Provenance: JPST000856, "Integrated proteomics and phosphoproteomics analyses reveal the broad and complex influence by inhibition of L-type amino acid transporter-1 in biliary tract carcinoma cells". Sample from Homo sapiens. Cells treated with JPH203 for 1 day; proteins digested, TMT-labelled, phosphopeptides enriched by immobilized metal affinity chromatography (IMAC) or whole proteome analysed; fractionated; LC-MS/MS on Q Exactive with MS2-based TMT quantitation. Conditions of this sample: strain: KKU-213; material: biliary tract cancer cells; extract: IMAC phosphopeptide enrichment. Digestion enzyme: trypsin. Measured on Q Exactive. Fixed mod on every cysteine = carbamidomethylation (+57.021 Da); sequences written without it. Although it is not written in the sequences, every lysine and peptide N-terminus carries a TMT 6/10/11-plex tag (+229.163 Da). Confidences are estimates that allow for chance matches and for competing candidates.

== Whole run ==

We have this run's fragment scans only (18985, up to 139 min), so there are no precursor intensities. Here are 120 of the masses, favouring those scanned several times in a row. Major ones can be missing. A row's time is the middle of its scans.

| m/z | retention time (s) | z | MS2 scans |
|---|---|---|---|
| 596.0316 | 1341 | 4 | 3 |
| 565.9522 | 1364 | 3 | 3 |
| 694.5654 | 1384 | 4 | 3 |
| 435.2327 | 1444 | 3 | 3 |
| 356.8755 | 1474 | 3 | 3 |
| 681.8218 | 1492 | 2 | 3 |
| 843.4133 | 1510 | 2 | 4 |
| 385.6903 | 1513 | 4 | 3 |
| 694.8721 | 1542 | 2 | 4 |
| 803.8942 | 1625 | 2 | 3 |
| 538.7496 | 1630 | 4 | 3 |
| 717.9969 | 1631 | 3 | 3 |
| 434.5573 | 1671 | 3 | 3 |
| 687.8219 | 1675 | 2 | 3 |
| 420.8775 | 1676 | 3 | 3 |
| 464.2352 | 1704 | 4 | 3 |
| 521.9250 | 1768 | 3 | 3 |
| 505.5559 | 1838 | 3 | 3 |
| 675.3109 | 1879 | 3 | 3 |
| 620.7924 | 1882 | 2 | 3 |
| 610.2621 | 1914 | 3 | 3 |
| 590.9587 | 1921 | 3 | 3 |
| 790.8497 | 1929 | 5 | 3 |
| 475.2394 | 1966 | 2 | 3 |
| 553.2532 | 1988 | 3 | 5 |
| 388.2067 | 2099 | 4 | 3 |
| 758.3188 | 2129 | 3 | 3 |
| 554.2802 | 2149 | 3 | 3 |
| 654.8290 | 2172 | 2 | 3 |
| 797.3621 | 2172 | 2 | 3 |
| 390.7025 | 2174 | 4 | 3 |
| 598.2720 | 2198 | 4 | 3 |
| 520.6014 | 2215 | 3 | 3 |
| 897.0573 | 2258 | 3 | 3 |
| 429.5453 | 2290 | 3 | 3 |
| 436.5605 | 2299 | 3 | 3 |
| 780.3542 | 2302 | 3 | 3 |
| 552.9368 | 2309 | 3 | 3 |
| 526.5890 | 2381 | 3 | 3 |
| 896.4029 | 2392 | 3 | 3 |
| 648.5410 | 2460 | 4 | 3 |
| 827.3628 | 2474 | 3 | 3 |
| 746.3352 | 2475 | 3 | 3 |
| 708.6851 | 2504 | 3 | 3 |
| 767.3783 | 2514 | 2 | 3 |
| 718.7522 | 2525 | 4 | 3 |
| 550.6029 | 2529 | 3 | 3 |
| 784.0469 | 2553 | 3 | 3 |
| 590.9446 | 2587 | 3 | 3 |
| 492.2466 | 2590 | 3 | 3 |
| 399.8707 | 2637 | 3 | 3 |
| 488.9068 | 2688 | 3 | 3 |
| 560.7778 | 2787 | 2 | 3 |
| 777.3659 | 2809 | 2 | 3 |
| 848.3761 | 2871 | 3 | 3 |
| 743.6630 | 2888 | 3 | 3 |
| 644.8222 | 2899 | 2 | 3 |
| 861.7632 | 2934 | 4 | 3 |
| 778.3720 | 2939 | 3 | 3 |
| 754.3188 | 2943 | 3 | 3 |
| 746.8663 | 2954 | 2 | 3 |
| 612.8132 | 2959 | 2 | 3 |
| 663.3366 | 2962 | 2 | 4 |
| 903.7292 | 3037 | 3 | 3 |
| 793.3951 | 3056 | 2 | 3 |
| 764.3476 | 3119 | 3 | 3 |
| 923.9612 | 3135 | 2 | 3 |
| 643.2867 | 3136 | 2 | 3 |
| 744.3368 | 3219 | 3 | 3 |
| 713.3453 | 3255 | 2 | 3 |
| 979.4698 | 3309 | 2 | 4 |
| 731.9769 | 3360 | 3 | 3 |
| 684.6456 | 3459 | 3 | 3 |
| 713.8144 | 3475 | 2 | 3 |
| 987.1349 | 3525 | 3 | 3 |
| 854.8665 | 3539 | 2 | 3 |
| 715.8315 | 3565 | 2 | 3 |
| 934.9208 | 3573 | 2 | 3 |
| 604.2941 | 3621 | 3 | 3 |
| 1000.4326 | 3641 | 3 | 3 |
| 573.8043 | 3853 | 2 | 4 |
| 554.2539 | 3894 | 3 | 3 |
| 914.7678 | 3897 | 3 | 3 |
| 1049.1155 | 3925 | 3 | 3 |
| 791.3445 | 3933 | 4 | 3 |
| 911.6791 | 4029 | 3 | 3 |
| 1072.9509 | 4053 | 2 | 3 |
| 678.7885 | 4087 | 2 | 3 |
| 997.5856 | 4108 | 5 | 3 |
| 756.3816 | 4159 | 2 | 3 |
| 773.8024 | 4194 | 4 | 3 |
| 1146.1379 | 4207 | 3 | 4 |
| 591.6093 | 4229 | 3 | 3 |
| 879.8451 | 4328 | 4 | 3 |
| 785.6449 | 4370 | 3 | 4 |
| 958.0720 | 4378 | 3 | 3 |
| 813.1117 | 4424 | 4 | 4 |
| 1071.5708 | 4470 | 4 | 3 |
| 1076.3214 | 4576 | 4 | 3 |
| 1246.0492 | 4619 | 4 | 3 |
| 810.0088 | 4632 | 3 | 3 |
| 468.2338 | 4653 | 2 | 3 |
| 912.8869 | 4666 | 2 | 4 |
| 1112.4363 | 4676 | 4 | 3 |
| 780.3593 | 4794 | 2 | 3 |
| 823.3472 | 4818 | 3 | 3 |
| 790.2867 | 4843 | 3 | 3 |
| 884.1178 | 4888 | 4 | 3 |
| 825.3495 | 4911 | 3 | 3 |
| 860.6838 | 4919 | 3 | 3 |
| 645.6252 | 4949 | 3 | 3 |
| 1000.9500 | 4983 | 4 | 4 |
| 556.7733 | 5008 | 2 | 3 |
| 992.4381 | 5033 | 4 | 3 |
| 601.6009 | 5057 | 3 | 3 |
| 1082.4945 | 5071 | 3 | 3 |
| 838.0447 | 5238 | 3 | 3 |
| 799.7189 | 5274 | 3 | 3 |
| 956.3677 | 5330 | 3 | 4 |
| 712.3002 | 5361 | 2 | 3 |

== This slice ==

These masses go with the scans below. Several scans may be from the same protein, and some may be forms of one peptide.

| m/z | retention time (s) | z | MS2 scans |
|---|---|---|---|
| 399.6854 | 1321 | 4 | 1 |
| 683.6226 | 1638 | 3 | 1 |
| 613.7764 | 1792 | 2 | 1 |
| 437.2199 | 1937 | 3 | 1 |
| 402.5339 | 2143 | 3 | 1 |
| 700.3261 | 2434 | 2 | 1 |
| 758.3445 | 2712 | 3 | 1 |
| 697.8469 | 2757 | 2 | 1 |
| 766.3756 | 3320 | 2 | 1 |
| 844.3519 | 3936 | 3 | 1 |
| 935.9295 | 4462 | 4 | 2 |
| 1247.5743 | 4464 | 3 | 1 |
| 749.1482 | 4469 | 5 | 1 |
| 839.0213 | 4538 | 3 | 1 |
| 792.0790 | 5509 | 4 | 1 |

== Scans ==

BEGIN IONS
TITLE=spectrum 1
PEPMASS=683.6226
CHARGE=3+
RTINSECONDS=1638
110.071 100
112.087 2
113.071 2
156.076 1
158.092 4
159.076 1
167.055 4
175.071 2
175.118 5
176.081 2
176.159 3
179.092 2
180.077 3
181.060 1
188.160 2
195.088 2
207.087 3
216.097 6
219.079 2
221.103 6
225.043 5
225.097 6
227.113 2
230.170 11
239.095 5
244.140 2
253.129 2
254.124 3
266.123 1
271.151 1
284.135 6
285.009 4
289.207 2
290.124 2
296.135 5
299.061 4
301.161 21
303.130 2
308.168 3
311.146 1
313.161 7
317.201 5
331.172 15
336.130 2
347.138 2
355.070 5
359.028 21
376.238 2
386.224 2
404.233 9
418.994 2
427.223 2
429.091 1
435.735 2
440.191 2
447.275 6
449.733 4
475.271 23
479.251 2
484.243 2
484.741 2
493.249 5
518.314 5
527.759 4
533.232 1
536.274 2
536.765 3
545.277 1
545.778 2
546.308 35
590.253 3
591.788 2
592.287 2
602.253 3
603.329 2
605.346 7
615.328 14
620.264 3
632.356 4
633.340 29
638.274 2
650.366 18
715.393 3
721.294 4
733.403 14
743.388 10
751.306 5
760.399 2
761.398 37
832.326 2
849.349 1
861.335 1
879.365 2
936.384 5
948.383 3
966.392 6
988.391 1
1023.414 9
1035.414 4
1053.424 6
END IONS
Best hit: SSAASQHSSQMSSDSS[+79.9663]R
P(correct): 0.80
Other possibilities: SSAASQHSSQMSSDS[+79.9663]SR (0.15)
Ion assignments for the first candidate: 110.071 [H immonium] | 761.398 [b6] | 546.308 [b4] | 633.340 [b5] | 475.271 [b3] | 331.172 [y3-H3PO4] | 615.328 [b5-H2O] | 733.403 [a6] | 230.170 [whole tag] | 743.388 [b6-H2O] | 404.233 [b2] | 605.346 [a5] | 1053.424 [y10-H3PO4] | 225.097 [internal HS] | 216.097 [internal SQ] | 966.392 [y9-H3PO4] | 447.275 [a3] | 317.201 [b1] | 751.306 [y7-H3PO4] | 518.314 [a4] | 175.118 [y1] | 493.249 [b8^2] | 158.092 [y1-NH3] | 449.733 [b7^2] | 527.759 [b9-H2O^2] | 620.264 [y6-H3PO4] | 207.087 [internal HS-H2O] | 536.765 [b9^2] | 112.087 [R-NH3 immonium] | 879.365 [y8-H3PO4] | 303.130 [internal SSQ] | 386.224 [b2-H2O] | 376.238 [a2] | 244.140 [y2-H3PO4] | 289.207 [a1] | 592.287 [b10-H2O^2 iso1] | 484.741 [b8-H2O^2 iso1] | 347.138 [internal SQM] | 440.191 [internal SQHS] | 484.243 [b8-H2O^2] | 591.788 [b10-H2O^2] | 175.071 [internal SS] | 219.079 [internal MS] | 159.076 [internal SA] | 533.232 [y5-H3PO4] | 266.123 [internal QH]

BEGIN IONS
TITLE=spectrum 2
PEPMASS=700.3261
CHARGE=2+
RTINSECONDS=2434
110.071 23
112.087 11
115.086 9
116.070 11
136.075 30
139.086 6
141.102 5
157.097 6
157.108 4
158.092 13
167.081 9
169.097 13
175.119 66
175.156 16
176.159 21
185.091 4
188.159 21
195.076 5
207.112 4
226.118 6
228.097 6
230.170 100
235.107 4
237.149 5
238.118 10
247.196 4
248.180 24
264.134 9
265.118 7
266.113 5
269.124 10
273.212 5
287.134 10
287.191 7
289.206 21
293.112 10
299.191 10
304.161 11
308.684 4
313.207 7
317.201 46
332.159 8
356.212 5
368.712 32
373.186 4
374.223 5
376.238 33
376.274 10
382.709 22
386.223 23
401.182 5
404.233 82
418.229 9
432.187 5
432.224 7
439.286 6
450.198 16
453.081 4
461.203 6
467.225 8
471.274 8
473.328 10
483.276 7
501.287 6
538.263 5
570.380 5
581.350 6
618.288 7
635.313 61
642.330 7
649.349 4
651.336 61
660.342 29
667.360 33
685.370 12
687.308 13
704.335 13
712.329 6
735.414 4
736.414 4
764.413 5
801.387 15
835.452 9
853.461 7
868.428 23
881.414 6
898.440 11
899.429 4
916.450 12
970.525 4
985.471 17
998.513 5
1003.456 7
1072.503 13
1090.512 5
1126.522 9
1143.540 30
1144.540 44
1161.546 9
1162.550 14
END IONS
Best hit: SSPPS[+79.9663]PAYER
P(correct): 0.99
Ion assignments: 230.170 [whole tag] | 404.233 [b2] | 175.119 [y1] | 651.336 [precursor-H3PO4^2] | 635.313 [y5] | 317.201 [b1] | 667.360 [b5-H3PO4] | 376.238 [a2] | 136.075 [Y immonium] | 386.223 [b2-H2O] | 289.206 [a1] | 985.471 [y9-H3PO4] | 450.198 [y3-NH3] | 801.387 [y7-H3PO4] | 158.092 [y1-NH3] | 704.335 [y6-H3PO4] | 169.097 [internal PA] | 898.440 [y8-H3PO4] | 304.161 [y2] | 112.087 [R-NH3 immonium] | 293.112 [internal YE] | 287.134 [y2-NH3] | 835.452 [b7-H3PO4] | 167.081 [internal SP-H2O] | 332.159 [internal PAY] | 467.225 [y3] | 265.118 [internal YE-CO] | 618.288 [y5-NH3] | 483.276 [b3-H2O] | 157.097 [internal SP-CO] | 501.287 [b3] | 461.203 [internal PAYE] | 764.413 [b6-H3PO4] | 141.102 [internal PA-CO] | 538.263 [y4] | 998.513 [b8-H3PO4] | 207.112 [internal AY-CO] | 185.091 [internal SP] | 157.108 [y1-H2O] | 235.107 [internal AY]

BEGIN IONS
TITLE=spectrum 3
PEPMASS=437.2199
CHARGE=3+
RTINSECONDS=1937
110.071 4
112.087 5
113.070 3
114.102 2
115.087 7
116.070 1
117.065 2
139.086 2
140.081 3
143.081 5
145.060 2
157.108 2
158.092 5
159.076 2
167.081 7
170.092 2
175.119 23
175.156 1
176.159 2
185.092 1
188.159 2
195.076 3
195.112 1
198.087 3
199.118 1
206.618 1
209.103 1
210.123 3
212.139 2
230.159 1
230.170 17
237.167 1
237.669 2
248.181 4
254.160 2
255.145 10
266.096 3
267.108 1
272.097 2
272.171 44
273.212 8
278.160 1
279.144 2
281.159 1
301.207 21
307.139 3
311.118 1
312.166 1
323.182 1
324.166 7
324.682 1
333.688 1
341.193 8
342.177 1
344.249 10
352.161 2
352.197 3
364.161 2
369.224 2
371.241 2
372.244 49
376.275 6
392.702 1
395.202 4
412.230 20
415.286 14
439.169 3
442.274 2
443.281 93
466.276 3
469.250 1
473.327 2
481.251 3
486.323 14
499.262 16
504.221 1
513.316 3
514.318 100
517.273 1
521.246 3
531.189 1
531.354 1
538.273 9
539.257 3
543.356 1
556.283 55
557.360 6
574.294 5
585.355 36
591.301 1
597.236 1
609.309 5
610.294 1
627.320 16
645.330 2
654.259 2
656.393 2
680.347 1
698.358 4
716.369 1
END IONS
Best hit: AAAAAAGSGT[+79.9663]PR
P(correct): 0.98
Ion assignments: 514.318 [b4] | 443.281 [b3] | 556.283 [y6-H3PO4] | 372.244 [b2] | 272.171 [y2] | 585.355 [b5] | 175.119 [y1] | 301.207 [b1] | 412.230 [y4-H3PO4] | 230.170 [whole tag] | 499.262 [y5-H3PO4] | 627.320 [y7-H3PO4] | 415.286 [a3] | 486.323 [a4] | 344.249 [a2] | 255.145 [y2-NH3] | 273.212 [a1] | 115.087 [internal AA-CO] | 557.360 [a5] | 143.081 [internal AA] | 112.087 [R-NH3 immonium] | 158.092 [y1-NH3] | 698.358 [y8-H3PO4] | 145.060 [internal GS] | 117.065 [internal GS-CO] | 656.393 [b6] | 157.108 [y1-H2O] | 254.160 [y2-H2O] | 654.259 [y6] | 597.236 [y5] | 206.618 [y4-H3PO4^2]

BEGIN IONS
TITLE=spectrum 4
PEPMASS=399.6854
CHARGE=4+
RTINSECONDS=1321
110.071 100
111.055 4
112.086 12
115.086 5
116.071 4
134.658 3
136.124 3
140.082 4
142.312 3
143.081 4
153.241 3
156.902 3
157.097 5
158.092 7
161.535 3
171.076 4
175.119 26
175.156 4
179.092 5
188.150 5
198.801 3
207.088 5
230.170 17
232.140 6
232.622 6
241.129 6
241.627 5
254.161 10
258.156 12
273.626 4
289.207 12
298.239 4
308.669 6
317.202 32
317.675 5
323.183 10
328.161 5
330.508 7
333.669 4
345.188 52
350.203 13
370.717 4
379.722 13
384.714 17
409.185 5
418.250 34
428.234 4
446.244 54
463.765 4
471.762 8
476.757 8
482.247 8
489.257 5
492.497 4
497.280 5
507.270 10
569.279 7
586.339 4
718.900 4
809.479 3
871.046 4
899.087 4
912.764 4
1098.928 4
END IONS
Best hit: SEPRS[+79.9663]PSHSM[+15.9949]R
P(correct): 0.85
Other possibilities: SEPRSPS[+79.9663]HSM[+15.9949]R (0.10)
Ion assignments for the first candidate: 110.071 [H immonium] | 446.244 [b2] | 345.188 [y3-CH4SO] | 418.250 [a2] | 317.202 [b1] | 175.119 [y1] | 384.714 [b5-H3PO4^2] | 230.170 [whole tag] | 350.203 [b4^2] | 289.207 [a1] | 112.086 [R-NH3 immonium] | 258.156 [y2-CH4SO] | 254.161 [internal PR] | 482.247 [y4-CH4SO] | 476.757 [b7-H3PO4^2] | 158.092 [y1-NH3] | 569.279 [y5-CH4SO] | 241.627 [y4-CH4SO^2] | 409.185 [y3] | 273.626 [y4^2] | 428.234 [b2-H2O]

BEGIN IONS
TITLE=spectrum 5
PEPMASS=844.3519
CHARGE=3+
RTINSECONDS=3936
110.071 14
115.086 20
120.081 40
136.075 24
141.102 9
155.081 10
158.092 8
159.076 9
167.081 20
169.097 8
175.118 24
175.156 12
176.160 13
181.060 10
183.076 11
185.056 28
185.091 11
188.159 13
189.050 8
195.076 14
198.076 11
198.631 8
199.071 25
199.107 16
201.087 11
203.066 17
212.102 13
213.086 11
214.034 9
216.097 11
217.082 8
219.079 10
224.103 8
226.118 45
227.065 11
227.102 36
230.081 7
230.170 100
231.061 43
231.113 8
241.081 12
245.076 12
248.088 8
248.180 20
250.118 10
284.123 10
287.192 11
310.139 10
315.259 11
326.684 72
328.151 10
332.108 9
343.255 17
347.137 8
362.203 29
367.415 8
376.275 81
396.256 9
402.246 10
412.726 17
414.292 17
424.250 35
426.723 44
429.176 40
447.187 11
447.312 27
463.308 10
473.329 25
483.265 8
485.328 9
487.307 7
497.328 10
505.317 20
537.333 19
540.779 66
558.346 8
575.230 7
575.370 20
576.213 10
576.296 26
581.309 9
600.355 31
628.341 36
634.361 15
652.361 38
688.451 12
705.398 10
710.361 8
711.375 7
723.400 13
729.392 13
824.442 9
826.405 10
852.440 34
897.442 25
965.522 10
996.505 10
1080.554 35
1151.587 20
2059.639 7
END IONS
Best hit: GHLDAELDAY[+79.9663]M[+15.9949]AQTDPETND
P(correct): 0.55
Other possibilities: GHLDAELDAYM[+15.9949]AQT[+79.9663]DPETND (0.45)
Ion assignments for the first candidate: 230.170 [whole tag] | 326.684 [b4^2] | 540.779 [b8^2] | 426.723 [b6^2] | 231.061 [y2-NH3] | 652.361 [b4] | 1080.554 [b8] | 424.250 [b2] | 852.440 [b6] | 362.203 [b5^2] | 576.296 [b9^2] | 136.075 [Y immonium] | 1151.587 [b9] | 537.333 [b3] | 110.071 [H immonium] | 723.400 [b5] | 287.192 [b1] | 965.522 [b7] | 310.139 [internal PET-H2O] | 328.151 [internal PET] | 396.256 [a2] | 824.442 [a6] | 332.108 [y3-NH3] | 347.137 [internal M[+15.9949]AQ] | 483.265 [b7^2] | 248.088 [y2] | 575.230 [y5]

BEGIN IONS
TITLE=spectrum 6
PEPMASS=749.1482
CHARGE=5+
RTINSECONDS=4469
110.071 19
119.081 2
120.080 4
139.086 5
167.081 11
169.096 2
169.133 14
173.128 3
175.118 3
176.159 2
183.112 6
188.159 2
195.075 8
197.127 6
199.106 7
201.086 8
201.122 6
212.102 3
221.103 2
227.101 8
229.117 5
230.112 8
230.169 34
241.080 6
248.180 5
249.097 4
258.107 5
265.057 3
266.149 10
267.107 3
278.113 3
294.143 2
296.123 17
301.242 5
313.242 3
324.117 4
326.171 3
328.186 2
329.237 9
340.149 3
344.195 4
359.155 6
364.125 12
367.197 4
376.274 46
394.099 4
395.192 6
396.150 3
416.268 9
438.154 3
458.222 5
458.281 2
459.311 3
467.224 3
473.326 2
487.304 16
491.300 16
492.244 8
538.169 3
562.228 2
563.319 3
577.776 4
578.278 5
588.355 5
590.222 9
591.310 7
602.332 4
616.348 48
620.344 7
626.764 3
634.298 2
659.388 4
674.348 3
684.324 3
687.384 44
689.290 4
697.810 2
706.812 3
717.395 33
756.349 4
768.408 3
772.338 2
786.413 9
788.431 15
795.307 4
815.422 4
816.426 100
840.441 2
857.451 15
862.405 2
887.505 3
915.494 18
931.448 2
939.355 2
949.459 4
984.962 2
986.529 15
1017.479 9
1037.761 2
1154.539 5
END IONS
Best hit: VSAEAEVAPVS[+79.9663]PEVTQEVVEEHCAS[+79.9663]PEDK selected as M+1
P(correct): 0.95
Ion assignments: 816.426 [b6] | 616.348 [b4] | 376.274 [y1] | 687.384 [b5] | 230.169 [whole tag] | 717.395 [y4] | 110.071 [H immonium] | 915.494 [b7] | 491.300 [y2] | 487.304 [b3] | 986.529 [b8] | 857.451 [y6-H3PO4] | 788.431 [a6] | 169.133 [internal PV-CO] | 364.125 [internal PVS[+79.9663]] | 1017.479 [y7-H3PO4] | 786.413 [y5-H3PO4] | 590.222 [internal PVS[+79.9663]PE] | 329.237 [b1] | 416.268 [b2] | 201.086 [internal AE] | 230.112 [internal TQ] | 227.101 [internal PE] | 620.344 [y3] | 199.106 [internal PE-CO] | 359.155 [internal TQE] | 197.127 [internal PV] | 183.112 [internal VT-H2O] | 201.122 [internal VT] | 588.355 [a4] | 458.222 [internal EVTQ] | 229.117 [internal EV] | 578.278 [y8-H3PO4^2 iso1] | 258.107 [internal QE] | 301.242 [a1] | 1154.539 [y8-H3PO4] | 394.099 [internal S[+79.9663]PE] | 577.776 [y8-H3PO4^2] | 756.349 [y11-H3PO4^2] | 249.097 [internal EH-H2O] | 689.290 [internal PVS[+79.9663]PEV] | 659.388 [a5] | 602.332 [y3-H2O] | 706.812 [y10-H3PO4^2] | 626.764 [y8^2] | 265.057 [internal S[+79.9663]P] | 326.171 [internal PEV] | 267.107 [internal EH] | 173.128 [internal VT-CO] | 887.505 [a7] | 396.150 [internal EEH] | 212.102 [internal TQ-H2O] | 459.311 [a3] | 169.096 [internal AP] | 328.186 [internal EVV] | 984.962 [y15-H3PO4^2]

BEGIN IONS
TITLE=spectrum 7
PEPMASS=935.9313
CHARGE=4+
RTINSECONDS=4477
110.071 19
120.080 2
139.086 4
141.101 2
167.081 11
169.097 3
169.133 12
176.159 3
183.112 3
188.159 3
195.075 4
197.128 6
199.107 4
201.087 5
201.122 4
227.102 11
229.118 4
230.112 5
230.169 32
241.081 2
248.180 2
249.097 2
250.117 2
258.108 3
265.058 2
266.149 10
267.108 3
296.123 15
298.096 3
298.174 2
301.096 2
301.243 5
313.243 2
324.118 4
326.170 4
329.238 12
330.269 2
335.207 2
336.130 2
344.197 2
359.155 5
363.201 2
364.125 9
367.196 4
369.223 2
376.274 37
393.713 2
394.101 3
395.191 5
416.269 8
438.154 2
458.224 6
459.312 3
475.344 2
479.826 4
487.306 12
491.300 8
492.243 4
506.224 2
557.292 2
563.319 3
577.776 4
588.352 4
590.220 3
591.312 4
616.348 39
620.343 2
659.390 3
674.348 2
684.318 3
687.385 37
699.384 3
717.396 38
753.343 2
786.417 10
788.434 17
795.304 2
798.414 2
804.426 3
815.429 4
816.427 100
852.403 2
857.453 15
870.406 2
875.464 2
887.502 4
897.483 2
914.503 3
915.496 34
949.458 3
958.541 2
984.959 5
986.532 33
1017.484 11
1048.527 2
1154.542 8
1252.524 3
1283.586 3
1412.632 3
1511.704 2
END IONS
Best hit: VSAEAEVAPVS[+79.9663]PEVTQEVVEEHCAS[+79.9663]PEDK
P(correct): 0.98
Ion assignments: 816.427 [b6] | 616.348 [b4] | 717.396 [y4] | 687.385 [b5] | 376.274 [y1] | 915.496 [b7] | 986.532 [b8] | 230.169 [whole tag] | 110.071 [H immonium] | 788.434 [a6] | 857.453 [y6-H3PO4] | 487.306 [b3] | 169.133 [internal PV-CO] | 329.238 [b1] | 1017.484 [y7-H3PO4] | 227.102 [internal PE] | 786.417 [y5-H3PO4] | 364.125 [internal PVS[+79.9663]] | 1154.542 [y8-H3PO4] | 491.300 [y2] | 416.269 [b2] | 197.128 [internal PV] | 458.224 [internal EVTQ] | 301.243 [a1] | 230.112 [internal TQ] | 201.087 [internal AE] | 984.959 [y15-H3PO4^2] | 359.155 [internal TQE] | 588.352 [a4] | 577.776 [y8-H3PO4^2] | 326.170 [internal PEV] | 887.502 [a7] | 201.122 [internal VT] | 199.107 [internal PE-CO] | 229.118 [internal EV] | 298.096 [internal HC] | 1252.524 [y8] | 1412.632 [y10-H3PO4] | 590.220 [internal PVS[+79.9663]PE] | 459.312 [a3] | 659.390 [a5] | 183.112 [internal VT-H2O] | 169.097 [internal AP] | 267.108 [internal EH] | 1283.586 [y9-H3PO4] | 684.318 [internal PEVTQE] | 258.108 [internal QE] | 699.384 [y4-H2O] | 394.101 [internal S[+79.9663]PE] | 620.343 [y3] | 1511.704 [y11-H3PO4] | 141.101 [internal AP-CO] | 265.058 [internal S[+79.9663]P] | 958.541 [a8] | 870.406 [y13-H3PO4^2] | 249.097 [internal EH-H2O] | 393.713 [y5-H3PO4^2] | 897.483 [b7-H2O] | 798.414 [b6-H2O]

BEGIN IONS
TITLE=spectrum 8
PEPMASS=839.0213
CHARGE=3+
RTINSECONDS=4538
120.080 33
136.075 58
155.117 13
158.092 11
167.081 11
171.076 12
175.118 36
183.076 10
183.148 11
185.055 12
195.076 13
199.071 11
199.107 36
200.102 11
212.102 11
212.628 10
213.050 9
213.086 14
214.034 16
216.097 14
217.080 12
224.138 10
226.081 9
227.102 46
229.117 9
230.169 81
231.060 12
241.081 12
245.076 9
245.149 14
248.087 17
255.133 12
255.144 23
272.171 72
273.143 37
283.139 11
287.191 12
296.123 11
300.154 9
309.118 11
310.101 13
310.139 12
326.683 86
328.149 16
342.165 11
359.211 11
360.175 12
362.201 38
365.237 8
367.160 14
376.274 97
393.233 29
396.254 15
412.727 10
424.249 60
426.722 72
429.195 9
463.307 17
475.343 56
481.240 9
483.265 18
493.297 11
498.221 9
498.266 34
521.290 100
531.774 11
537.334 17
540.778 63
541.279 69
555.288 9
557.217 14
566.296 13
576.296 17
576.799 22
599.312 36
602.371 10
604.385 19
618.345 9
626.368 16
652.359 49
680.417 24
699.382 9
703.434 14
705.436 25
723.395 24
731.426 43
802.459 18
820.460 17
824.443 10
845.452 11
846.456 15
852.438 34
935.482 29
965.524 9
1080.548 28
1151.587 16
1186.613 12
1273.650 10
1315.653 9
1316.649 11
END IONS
Best hit: GHLDAELDAYMAQT[+79.9663]DPETND
P(correct): 0.35
Other possibilities: GHLDAELDAY[+79.9663]MAQTDPETND (0.35); GHLDAELDAYMAQTDPET[+79.9663]ND (0.30)
Ion assignments for the first candidate: 326.683 [b4^2] | 230.169 [whole tag] | 426.722 [b6^2] | 541.279 [b8^2 iso1] | 540.778 [b8^2] | 424.249 [b2] | 136.075 [Y immonium] | 652.359 [b4] | 362.201 [b5^2] | 852.438 [b6] | 1080.548 [b8] | 723.395 [b5] | 576.799 [b9^2 iso1] | 483.265 [b7^2] | 537.334 [b3] | 576.296 [b9^2] | 248.087 [y2] | 328.149 [internal PET] | 1151.587 [b9] | 396.254 [a2] | 557.217 [y5-H2O] | 231.060 [y2-NH3] | 287.191 [b1] | 310.139 [internal PET-H2O] | 531.774 [b8-H2O^2] | 212.628 [b2^2] | 824.443 [a6] | 429.195 [internal LDAE] | 965.524 [b7] | 300.154 [internal LDA]

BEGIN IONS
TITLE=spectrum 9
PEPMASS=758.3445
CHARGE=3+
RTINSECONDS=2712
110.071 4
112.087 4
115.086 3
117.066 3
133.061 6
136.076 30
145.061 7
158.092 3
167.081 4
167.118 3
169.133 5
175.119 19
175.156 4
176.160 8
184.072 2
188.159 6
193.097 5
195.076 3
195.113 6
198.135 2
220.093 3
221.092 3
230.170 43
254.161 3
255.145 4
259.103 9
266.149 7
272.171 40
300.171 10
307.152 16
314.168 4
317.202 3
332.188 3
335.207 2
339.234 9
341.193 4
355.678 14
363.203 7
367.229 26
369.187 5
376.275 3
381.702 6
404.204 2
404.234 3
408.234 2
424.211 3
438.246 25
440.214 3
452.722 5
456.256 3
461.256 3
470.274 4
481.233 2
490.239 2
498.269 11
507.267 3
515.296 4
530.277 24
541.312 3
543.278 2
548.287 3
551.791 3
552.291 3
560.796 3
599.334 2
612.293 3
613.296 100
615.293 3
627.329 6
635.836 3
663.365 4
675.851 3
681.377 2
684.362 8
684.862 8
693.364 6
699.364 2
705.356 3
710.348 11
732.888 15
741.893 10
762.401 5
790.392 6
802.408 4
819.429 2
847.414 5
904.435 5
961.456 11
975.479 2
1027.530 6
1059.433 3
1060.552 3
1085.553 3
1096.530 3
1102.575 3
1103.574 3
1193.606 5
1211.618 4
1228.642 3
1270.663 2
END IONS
Best hit: HMDPPPAPVQDRS[+79.9663]PS[+79.9663]PR
P(correct): 0.99
Ion assignments: 613.296 [b3] | 230.170 [whole tag] | 272.171 [y2] | 367.229 [b1] | 438.246 [y4-H3PO4] | 175.119 [y1] | 307.152 [b3^2] | 355.678 [b4^2] | 710.348 [b4] | 498.269 [b2] | 339.234 [a1] | 266.149 [internal PPA] | 363.203 [internal PPPA] | 195.113 [internal PP] | 255.145 [y2-NH3] | 112.087 [R-NH3 immonium] | 110.071 [H immonium] | 470.274 [a2] | 341.193 [y3-H3PO4] | 167.118 [internal PP-CO] | 158.092 [y1-NH3] | 254.161 [y2-H2O] | 440.214 [internal PVQD] | 404.204 [b5^2]

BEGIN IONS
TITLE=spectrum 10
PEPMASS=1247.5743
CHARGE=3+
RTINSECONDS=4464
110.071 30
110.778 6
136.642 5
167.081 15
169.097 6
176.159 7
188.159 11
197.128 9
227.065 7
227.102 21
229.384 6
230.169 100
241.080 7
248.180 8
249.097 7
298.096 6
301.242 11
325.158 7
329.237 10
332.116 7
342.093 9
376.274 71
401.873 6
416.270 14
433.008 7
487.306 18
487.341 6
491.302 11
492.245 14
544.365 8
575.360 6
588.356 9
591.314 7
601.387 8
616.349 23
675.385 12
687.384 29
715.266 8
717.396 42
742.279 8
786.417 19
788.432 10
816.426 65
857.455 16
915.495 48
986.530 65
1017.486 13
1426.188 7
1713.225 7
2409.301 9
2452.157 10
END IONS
Same neutral mass as scan 7, in a different charge state and at about the same time. Recurring here: scan 7's b4, b5, b6, b7, b8, y1, y2 and y4.
Best hit: VSAEAEVAPVS[+79.9663]PEVTQEVVEEHCAS[+79.9663]PEDK
P(correct): 0.85
Other possibilities: VSAEAEVAPVSPEVT[+79.9663]QEVVEEHCAS[+79.9663]PEDK (0.10)
Ion assignments for the first candidate: 230.169 [whole tag] | 376.274 [y1] | 816.426 [b6] | 986.530 [b8] | 915.495 [b7] | 717.396 [y4] | 110.071 [H immonium] | 687.384 [b5] | 616.349 [b4] | 227.102 [internal PE] | 786.417 [y5-H3PO4] | 487.306 [b3] | 857.455 [y6-H3PO4] | 416.270 [b2] | 1017.486 [y7-H3PO4] | 301.242 [a1] | 491.302 [y2] | 329.237 [b1] | 788.432 [a6] | 588.356 [a4] | 197.128 [internal PV] | 169.097 [internal AP] | 298.096 [internal HC]

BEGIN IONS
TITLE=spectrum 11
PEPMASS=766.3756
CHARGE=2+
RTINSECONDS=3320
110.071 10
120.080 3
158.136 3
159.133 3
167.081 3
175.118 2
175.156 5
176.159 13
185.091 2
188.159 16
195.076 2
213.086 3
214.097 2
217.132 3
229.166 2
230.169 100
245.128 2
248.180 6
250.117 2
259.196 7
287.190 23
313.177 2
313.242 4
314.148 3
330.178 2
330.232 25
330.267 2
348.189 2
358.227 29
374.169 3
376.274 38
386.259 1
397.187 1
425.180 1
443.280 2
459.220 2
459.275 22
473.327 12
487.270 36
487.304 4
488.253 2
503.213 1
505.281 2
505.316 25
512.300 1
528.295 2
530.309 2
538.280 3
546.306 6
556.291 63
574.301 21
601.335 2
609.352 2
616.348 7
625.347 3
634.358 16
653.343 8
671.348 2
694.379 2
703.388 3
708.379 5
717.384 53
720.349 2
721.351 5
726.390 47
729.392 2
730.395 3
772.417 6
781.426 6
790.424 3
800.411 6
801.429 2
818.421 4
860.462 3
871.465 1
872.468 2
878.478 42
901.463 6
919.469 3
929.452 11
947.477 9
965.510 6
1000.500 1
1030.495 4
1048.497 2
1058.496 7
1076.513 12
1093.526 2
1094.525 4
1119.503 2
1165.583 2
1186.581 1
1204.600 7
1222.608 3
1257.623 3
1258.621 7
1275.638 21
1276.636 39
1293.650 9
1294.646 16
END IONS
Best hit: GAES[+79.9663]PFEEK
P(correct): 0.99
Ion assignments: 230.169 [whole tag] | 556.291 [b4-H3PO4] | 717.384 [precursor-H3PO4^2] | 878.478 [y5] | 376.274 [y1] | 487.270 [b3] | 358.227 [b2] | 330.232 [a2] | 505.316 [y2] | 287.190 [b1] | 459.275 [a3] | 634.358 [y3] | 929.452 [b7-H3PO4] | 653.343 [b5-H3PO4] | 1058.496 [b8-H3PO4] | 616.348 [y3-H2O] | 259.196 [a1] | 781.426 [y4] | 800.411 [b6-H3PO4] | 487.304 [y2-H2O] | 217.132 [internal PF-CO] | 860.462 [y5-H2O] | 120.080 [F immonium] | 374.169 [internal PFE] | 245.128 [internal PF] | 503.213 [internal PFEE]

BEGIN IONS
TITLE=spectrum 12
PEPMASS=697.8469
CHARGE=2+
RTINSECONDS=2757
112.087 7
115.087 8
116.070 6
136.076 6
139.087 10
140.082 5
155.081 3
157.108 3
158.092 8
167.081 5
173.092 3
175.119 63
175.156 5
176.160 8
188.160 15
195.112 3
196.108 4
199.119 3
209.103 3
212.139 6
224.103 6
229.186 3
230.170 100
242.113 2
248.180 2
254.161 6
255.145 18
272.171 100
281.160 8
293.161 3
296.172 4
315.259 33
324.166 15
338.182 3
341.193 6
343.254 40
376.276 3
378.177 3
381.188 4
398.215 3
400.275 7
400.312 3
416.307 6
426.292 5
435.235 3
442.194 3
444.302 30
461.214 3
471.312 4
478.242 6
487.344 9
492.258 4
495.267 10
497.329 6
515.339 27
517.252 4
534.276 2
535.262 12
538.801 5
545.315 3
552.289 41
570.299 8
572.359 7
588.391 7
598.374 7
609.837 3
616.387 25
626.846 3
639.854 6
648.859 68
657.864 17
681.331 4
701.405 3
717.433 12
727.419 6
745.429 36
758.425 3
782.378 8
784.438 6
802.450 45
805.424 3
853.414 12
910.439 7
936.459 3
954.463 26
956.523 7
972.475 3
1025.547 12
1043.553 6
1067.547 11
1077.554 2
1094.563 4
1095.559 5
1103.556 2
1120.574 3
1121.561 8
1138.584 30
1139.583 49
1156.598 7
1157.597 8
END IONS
Best hit: LTATEGPGS[+79.9663]PR
P(correct): 0.99
Ion assignments: 272.171 [y2] | 230.170 [whole tag] | 648.859 [precursor-H3PO4^2] | 175.119 [y1] | 802.450 [b6] | 552.289 [y6-H3PO4] | 343.254 [b1] | 745.429 [b5] | 315.259 [a1] | 444.302 [b2] | 515.339 [b3] | 954.463 [y10-H3PO4] | 616.387 [b4] | 255.145 [y2-NH3] | 717.433 [a5] | 1025.547 [b9-H3PO4] | 853.414 [y9-H3PO4] | 495.267 [y5-H3PO4] | 487.344 [a3] | 782.378 [y8-H3PO4] | 158.092 [y1-NH3] | 112.087 [R-NH3 immonium] | 598.374 [b4-H2O] | 956.523 [b8] | 588.391 [a4] | 784.438 [b6-H2O] | 254.161 [y2-H2O] | 341.193 [y3-H3PO4] | 497.329 [b3-H2O] | 416.307 [a2] | 727.419 [b5-H2O] | 426.292 [b2-H2O] | 681.331 [y7-H3PO4] | 155.081 [internal GP] | 157.108 [y1-H2O] | 173.092 [internal TA] | 398.215 [y4-H3PO4]

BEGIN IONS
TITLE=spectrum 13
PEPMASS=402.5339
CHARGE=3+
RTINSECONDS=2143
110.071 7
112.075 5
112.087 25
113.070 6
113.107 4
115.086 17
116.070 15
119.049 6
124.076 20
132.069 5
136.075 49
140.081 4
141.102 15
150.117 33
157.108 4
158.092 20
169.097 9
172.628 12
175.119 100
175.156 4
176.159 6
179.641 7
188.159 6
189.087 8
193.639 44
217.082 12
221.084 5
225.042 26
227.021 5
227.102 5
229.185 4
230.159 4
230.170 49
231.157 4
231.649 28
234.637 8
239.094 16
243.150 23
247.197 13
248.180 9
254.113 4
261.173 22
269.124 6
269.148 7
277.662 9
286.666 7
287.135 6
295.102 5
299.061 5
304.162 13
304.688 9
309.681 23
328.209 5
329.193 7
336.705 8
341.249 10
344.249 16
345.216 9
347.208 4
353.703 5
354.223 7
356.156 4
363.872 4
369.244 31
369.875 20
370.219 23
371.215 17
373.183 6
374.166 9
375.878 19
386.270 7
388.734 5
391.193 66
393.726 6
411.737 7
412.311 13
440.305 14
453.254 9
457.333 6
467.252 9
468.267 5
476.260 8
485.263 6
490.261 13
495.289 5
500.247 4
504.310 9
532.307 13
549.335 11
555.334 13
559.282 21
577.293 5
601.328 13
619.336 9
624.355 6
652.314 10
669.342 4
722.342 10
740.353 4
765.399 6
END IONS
Best hit: RYS[+79.9663]VSER
P(correct): 0.99
Ion assignments: 175.119 [y1] | 391.193 [y3] | 136.075 [Y immonium] | 230.170 [whole tag] | 193.639 [b1^2] | 112.087 [R-NH3 immonium] | 309.681 [b3-H3PO4^2] | 559.282 [y5-H3PO4] | 369.875 [precursor-H3PO4^3] | 158.092 [y1-NH3] | 490.261 [y4] | 304.162 [y2] | 532.307 [b2-NH3] | 549.335 [b2] | 722.342 [y6-H3PO4] | 467.252 [b6-H3PO4^2] | 374.166 [y3-NH3] | 386.270 [b1] | 287.135 [y2-NH3] | 373.183 [y3-H2O] | 157.108 [y1-H2O]

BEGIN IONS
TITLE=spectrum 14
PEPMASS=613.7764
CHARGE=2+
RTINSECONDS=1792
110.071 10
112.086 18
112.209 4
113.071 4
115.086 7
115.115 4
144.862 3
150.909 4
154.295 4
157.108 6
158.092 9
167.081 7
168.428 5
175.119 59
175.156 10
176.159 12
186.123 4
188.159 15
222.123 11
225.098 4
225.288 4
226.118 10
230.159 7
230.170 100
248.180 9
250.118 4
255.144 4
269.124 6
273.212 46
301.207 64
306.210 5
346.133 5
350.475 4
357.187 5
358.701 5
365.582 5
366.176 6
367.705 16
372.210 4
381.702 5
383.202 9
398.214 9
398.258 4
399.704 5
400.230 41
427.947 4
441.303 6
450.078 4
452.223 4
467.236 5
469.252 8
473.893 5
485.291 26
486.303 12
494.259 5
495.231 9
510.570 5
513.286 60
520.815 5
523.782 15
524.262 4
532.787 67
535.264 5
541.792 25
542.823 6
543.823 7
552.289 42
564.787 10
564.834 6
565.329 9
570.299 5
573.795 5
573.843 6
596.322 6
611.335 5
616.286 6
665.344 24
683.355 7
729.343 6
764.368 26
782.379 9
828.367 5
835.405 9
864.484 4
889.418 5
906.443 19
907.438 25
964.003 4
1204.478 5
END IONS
Best hit: APDM[+15.9949]S[+79.9663]PQR
P(correct): 0.99
Ion assignments: 230.170 [whole tag] | 301.207 [b1] | 513.286 [b3] | 175.119 [y1] | 273.212 [a1] | 400.230 [y3] | 485.291 [a3] | 112.086 [R-NH3 immonium] | 564.787 [precursor-H3PO4^2] | 383.202 [y3-NH3] | 158.092 [y1-NH3] | 469.252 [y4-H3PO4] | 729.343 [b5-H3PO4] | 596.322 [b4-CH4SO] | 157.108 [y1-H2O] | 616.286 [y5-H3PO4] | 828.367 [y7-H3PO4] | 398.258 [b2]

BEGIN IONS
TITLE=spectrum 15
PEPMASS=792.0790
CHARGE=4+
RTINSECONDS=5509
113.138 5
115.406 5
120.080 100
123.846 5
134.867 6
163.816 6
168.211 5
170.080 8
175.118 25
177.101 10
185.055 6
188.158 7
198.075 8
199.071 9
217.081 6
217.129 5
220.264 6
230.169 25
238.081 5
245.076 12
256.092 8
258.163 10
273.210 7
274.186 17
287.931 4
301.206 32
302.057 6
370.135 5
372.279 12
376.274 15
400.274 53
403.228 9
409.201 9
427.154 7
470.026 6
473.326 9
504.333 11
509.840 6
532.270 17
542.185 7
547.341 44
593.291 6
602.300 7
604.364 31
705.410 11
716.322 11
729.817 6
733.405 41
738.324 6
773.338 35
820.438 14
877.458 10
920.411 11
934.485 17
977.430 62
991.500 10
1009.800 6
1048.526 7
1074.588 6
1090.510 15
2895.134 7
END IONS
Best hit: AVFGESGGGGGS[+79.9663]GEDEQFLGFGS[+79.9663]DEEVR
P(correct): 0.99
Ion assignments: 120.080 [F immonium] | 977.430 [y9-H3PO4] | 400.274 [b2] | 547.341 [b3] | 733.405 [b5] | 773.338 [y7-H3PO4] | 301.206 [b1] | 604.364 [b4] | 175.118 [y1] | 230.169 [whole tag] | 934.485 [b8] | 532.270 [y4] | 274.186 [y2] | 1090.510 [y10-H3PO4] | 820.438 [b6] | 245.076 [internal ED] | 372.279 [a2] | 705.410 [a5] | 716.322 [y6-H3PO4] | 920.411 [y8-H3PO4] | 877.458 [b7] | 991.500 [b9] | 199.071 [internal ES-H2O] | 403.228 [y3] | 1048.526 [b10] | 273.210 [a1] | 427.154 [y7-H2O^2] | 217.081 [internal ES]

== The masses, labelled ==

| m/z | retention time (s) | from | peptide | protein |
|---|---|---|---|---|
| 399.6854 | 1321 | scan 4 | SEPRS[+79.9663]PSHSM[+15.9949]R (site uncertain) | KMT2A |
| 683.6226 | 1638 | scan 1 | SSAASQHSSQMSSDSS[+79.9663]R (site uncertain) | KMT2A |
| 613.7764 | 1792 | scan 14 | APDM[+15.9949]S[+79.9663]PQR | RBBP8NL |
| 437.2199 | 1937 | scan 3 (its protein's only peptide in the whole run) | AAAAAAGSGT[+79.9663]PR | POLE4 (rests on one peptide) |
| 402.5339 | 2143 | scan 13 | RYS[+79.9663]VSER | KMT2A (or a close relative) |
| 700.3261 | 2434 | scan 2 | SSPPS[+79.9663]PAYER | RBBP8NL |
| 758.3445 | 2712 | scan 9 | HMDPPPAPVQDRS[+79.9663]PS[+79.9663]PR | MAP1B |
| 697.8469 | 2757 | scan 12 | LTATEGPGS[+79.9663]PR | RBBP8NL |
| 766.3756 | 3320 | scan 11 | GAES[+79.9663]PFEEK | MAP1B |
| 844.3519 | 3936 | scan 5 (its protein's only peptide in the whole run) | GHLDAELDAY[+79.9663]M[+15.9949]AQTDPETND (site uncertain) | CHTOP (rests on one peptide) |
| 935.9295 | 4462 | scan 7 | VSAEAEVAPVS[+79.9663]PEVTQEVVEEHCAS[+79.9663]PEDK | MAP1B |
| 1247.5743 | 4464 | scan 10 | VSAEAEVAPVS[+79.9663]PEVTQEVVEEHCAS[+79.9663]PEDK (site uncertain) | MAP1B |
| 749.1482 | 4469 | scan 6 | VSAEAEVAPVS[+79.9663]PEVTQEVVEEHCAS[+79.9663]PEDK selected as M+1 | MAP1B |
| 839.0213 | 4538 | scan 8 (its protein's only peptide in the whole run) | GHLDAELDAYMAQT[+79.9663]DPETND (site uncertain) | CHTOP (rests on one peptide) |
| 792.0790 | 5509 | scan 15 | AVFGESGGGGGS[+79.9663]GEDEQFLGFGS[+79.9663]DEEVR | KMT2A |

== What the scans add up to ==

- Scans 1, 4, 13 and 15: 4 peptides of Histone-lysine N-methyltransferase 2A (KMT2A, Q03164). These scans cover residues 131-158, 462-478, 530-536 and 746-756 of its 3969 residues. 1 of the peptides could also come from a close relative.
- Scans 2, 12 and 14: 3 peptides of RBBP8 N-terminal-like protein (RBBP8NL, Q8NC74). These scans cover residues 206-213, 250-259 and 637-647 of its 664 residues.
- Scans 6, 7, 9, 10 and 11: 3 peptides of Microtubule-associated protein 1B (MAP1B, P46821). These scans cover residues 1288-1316, 1424-1432 and 2197-2213 of its 2468 residues.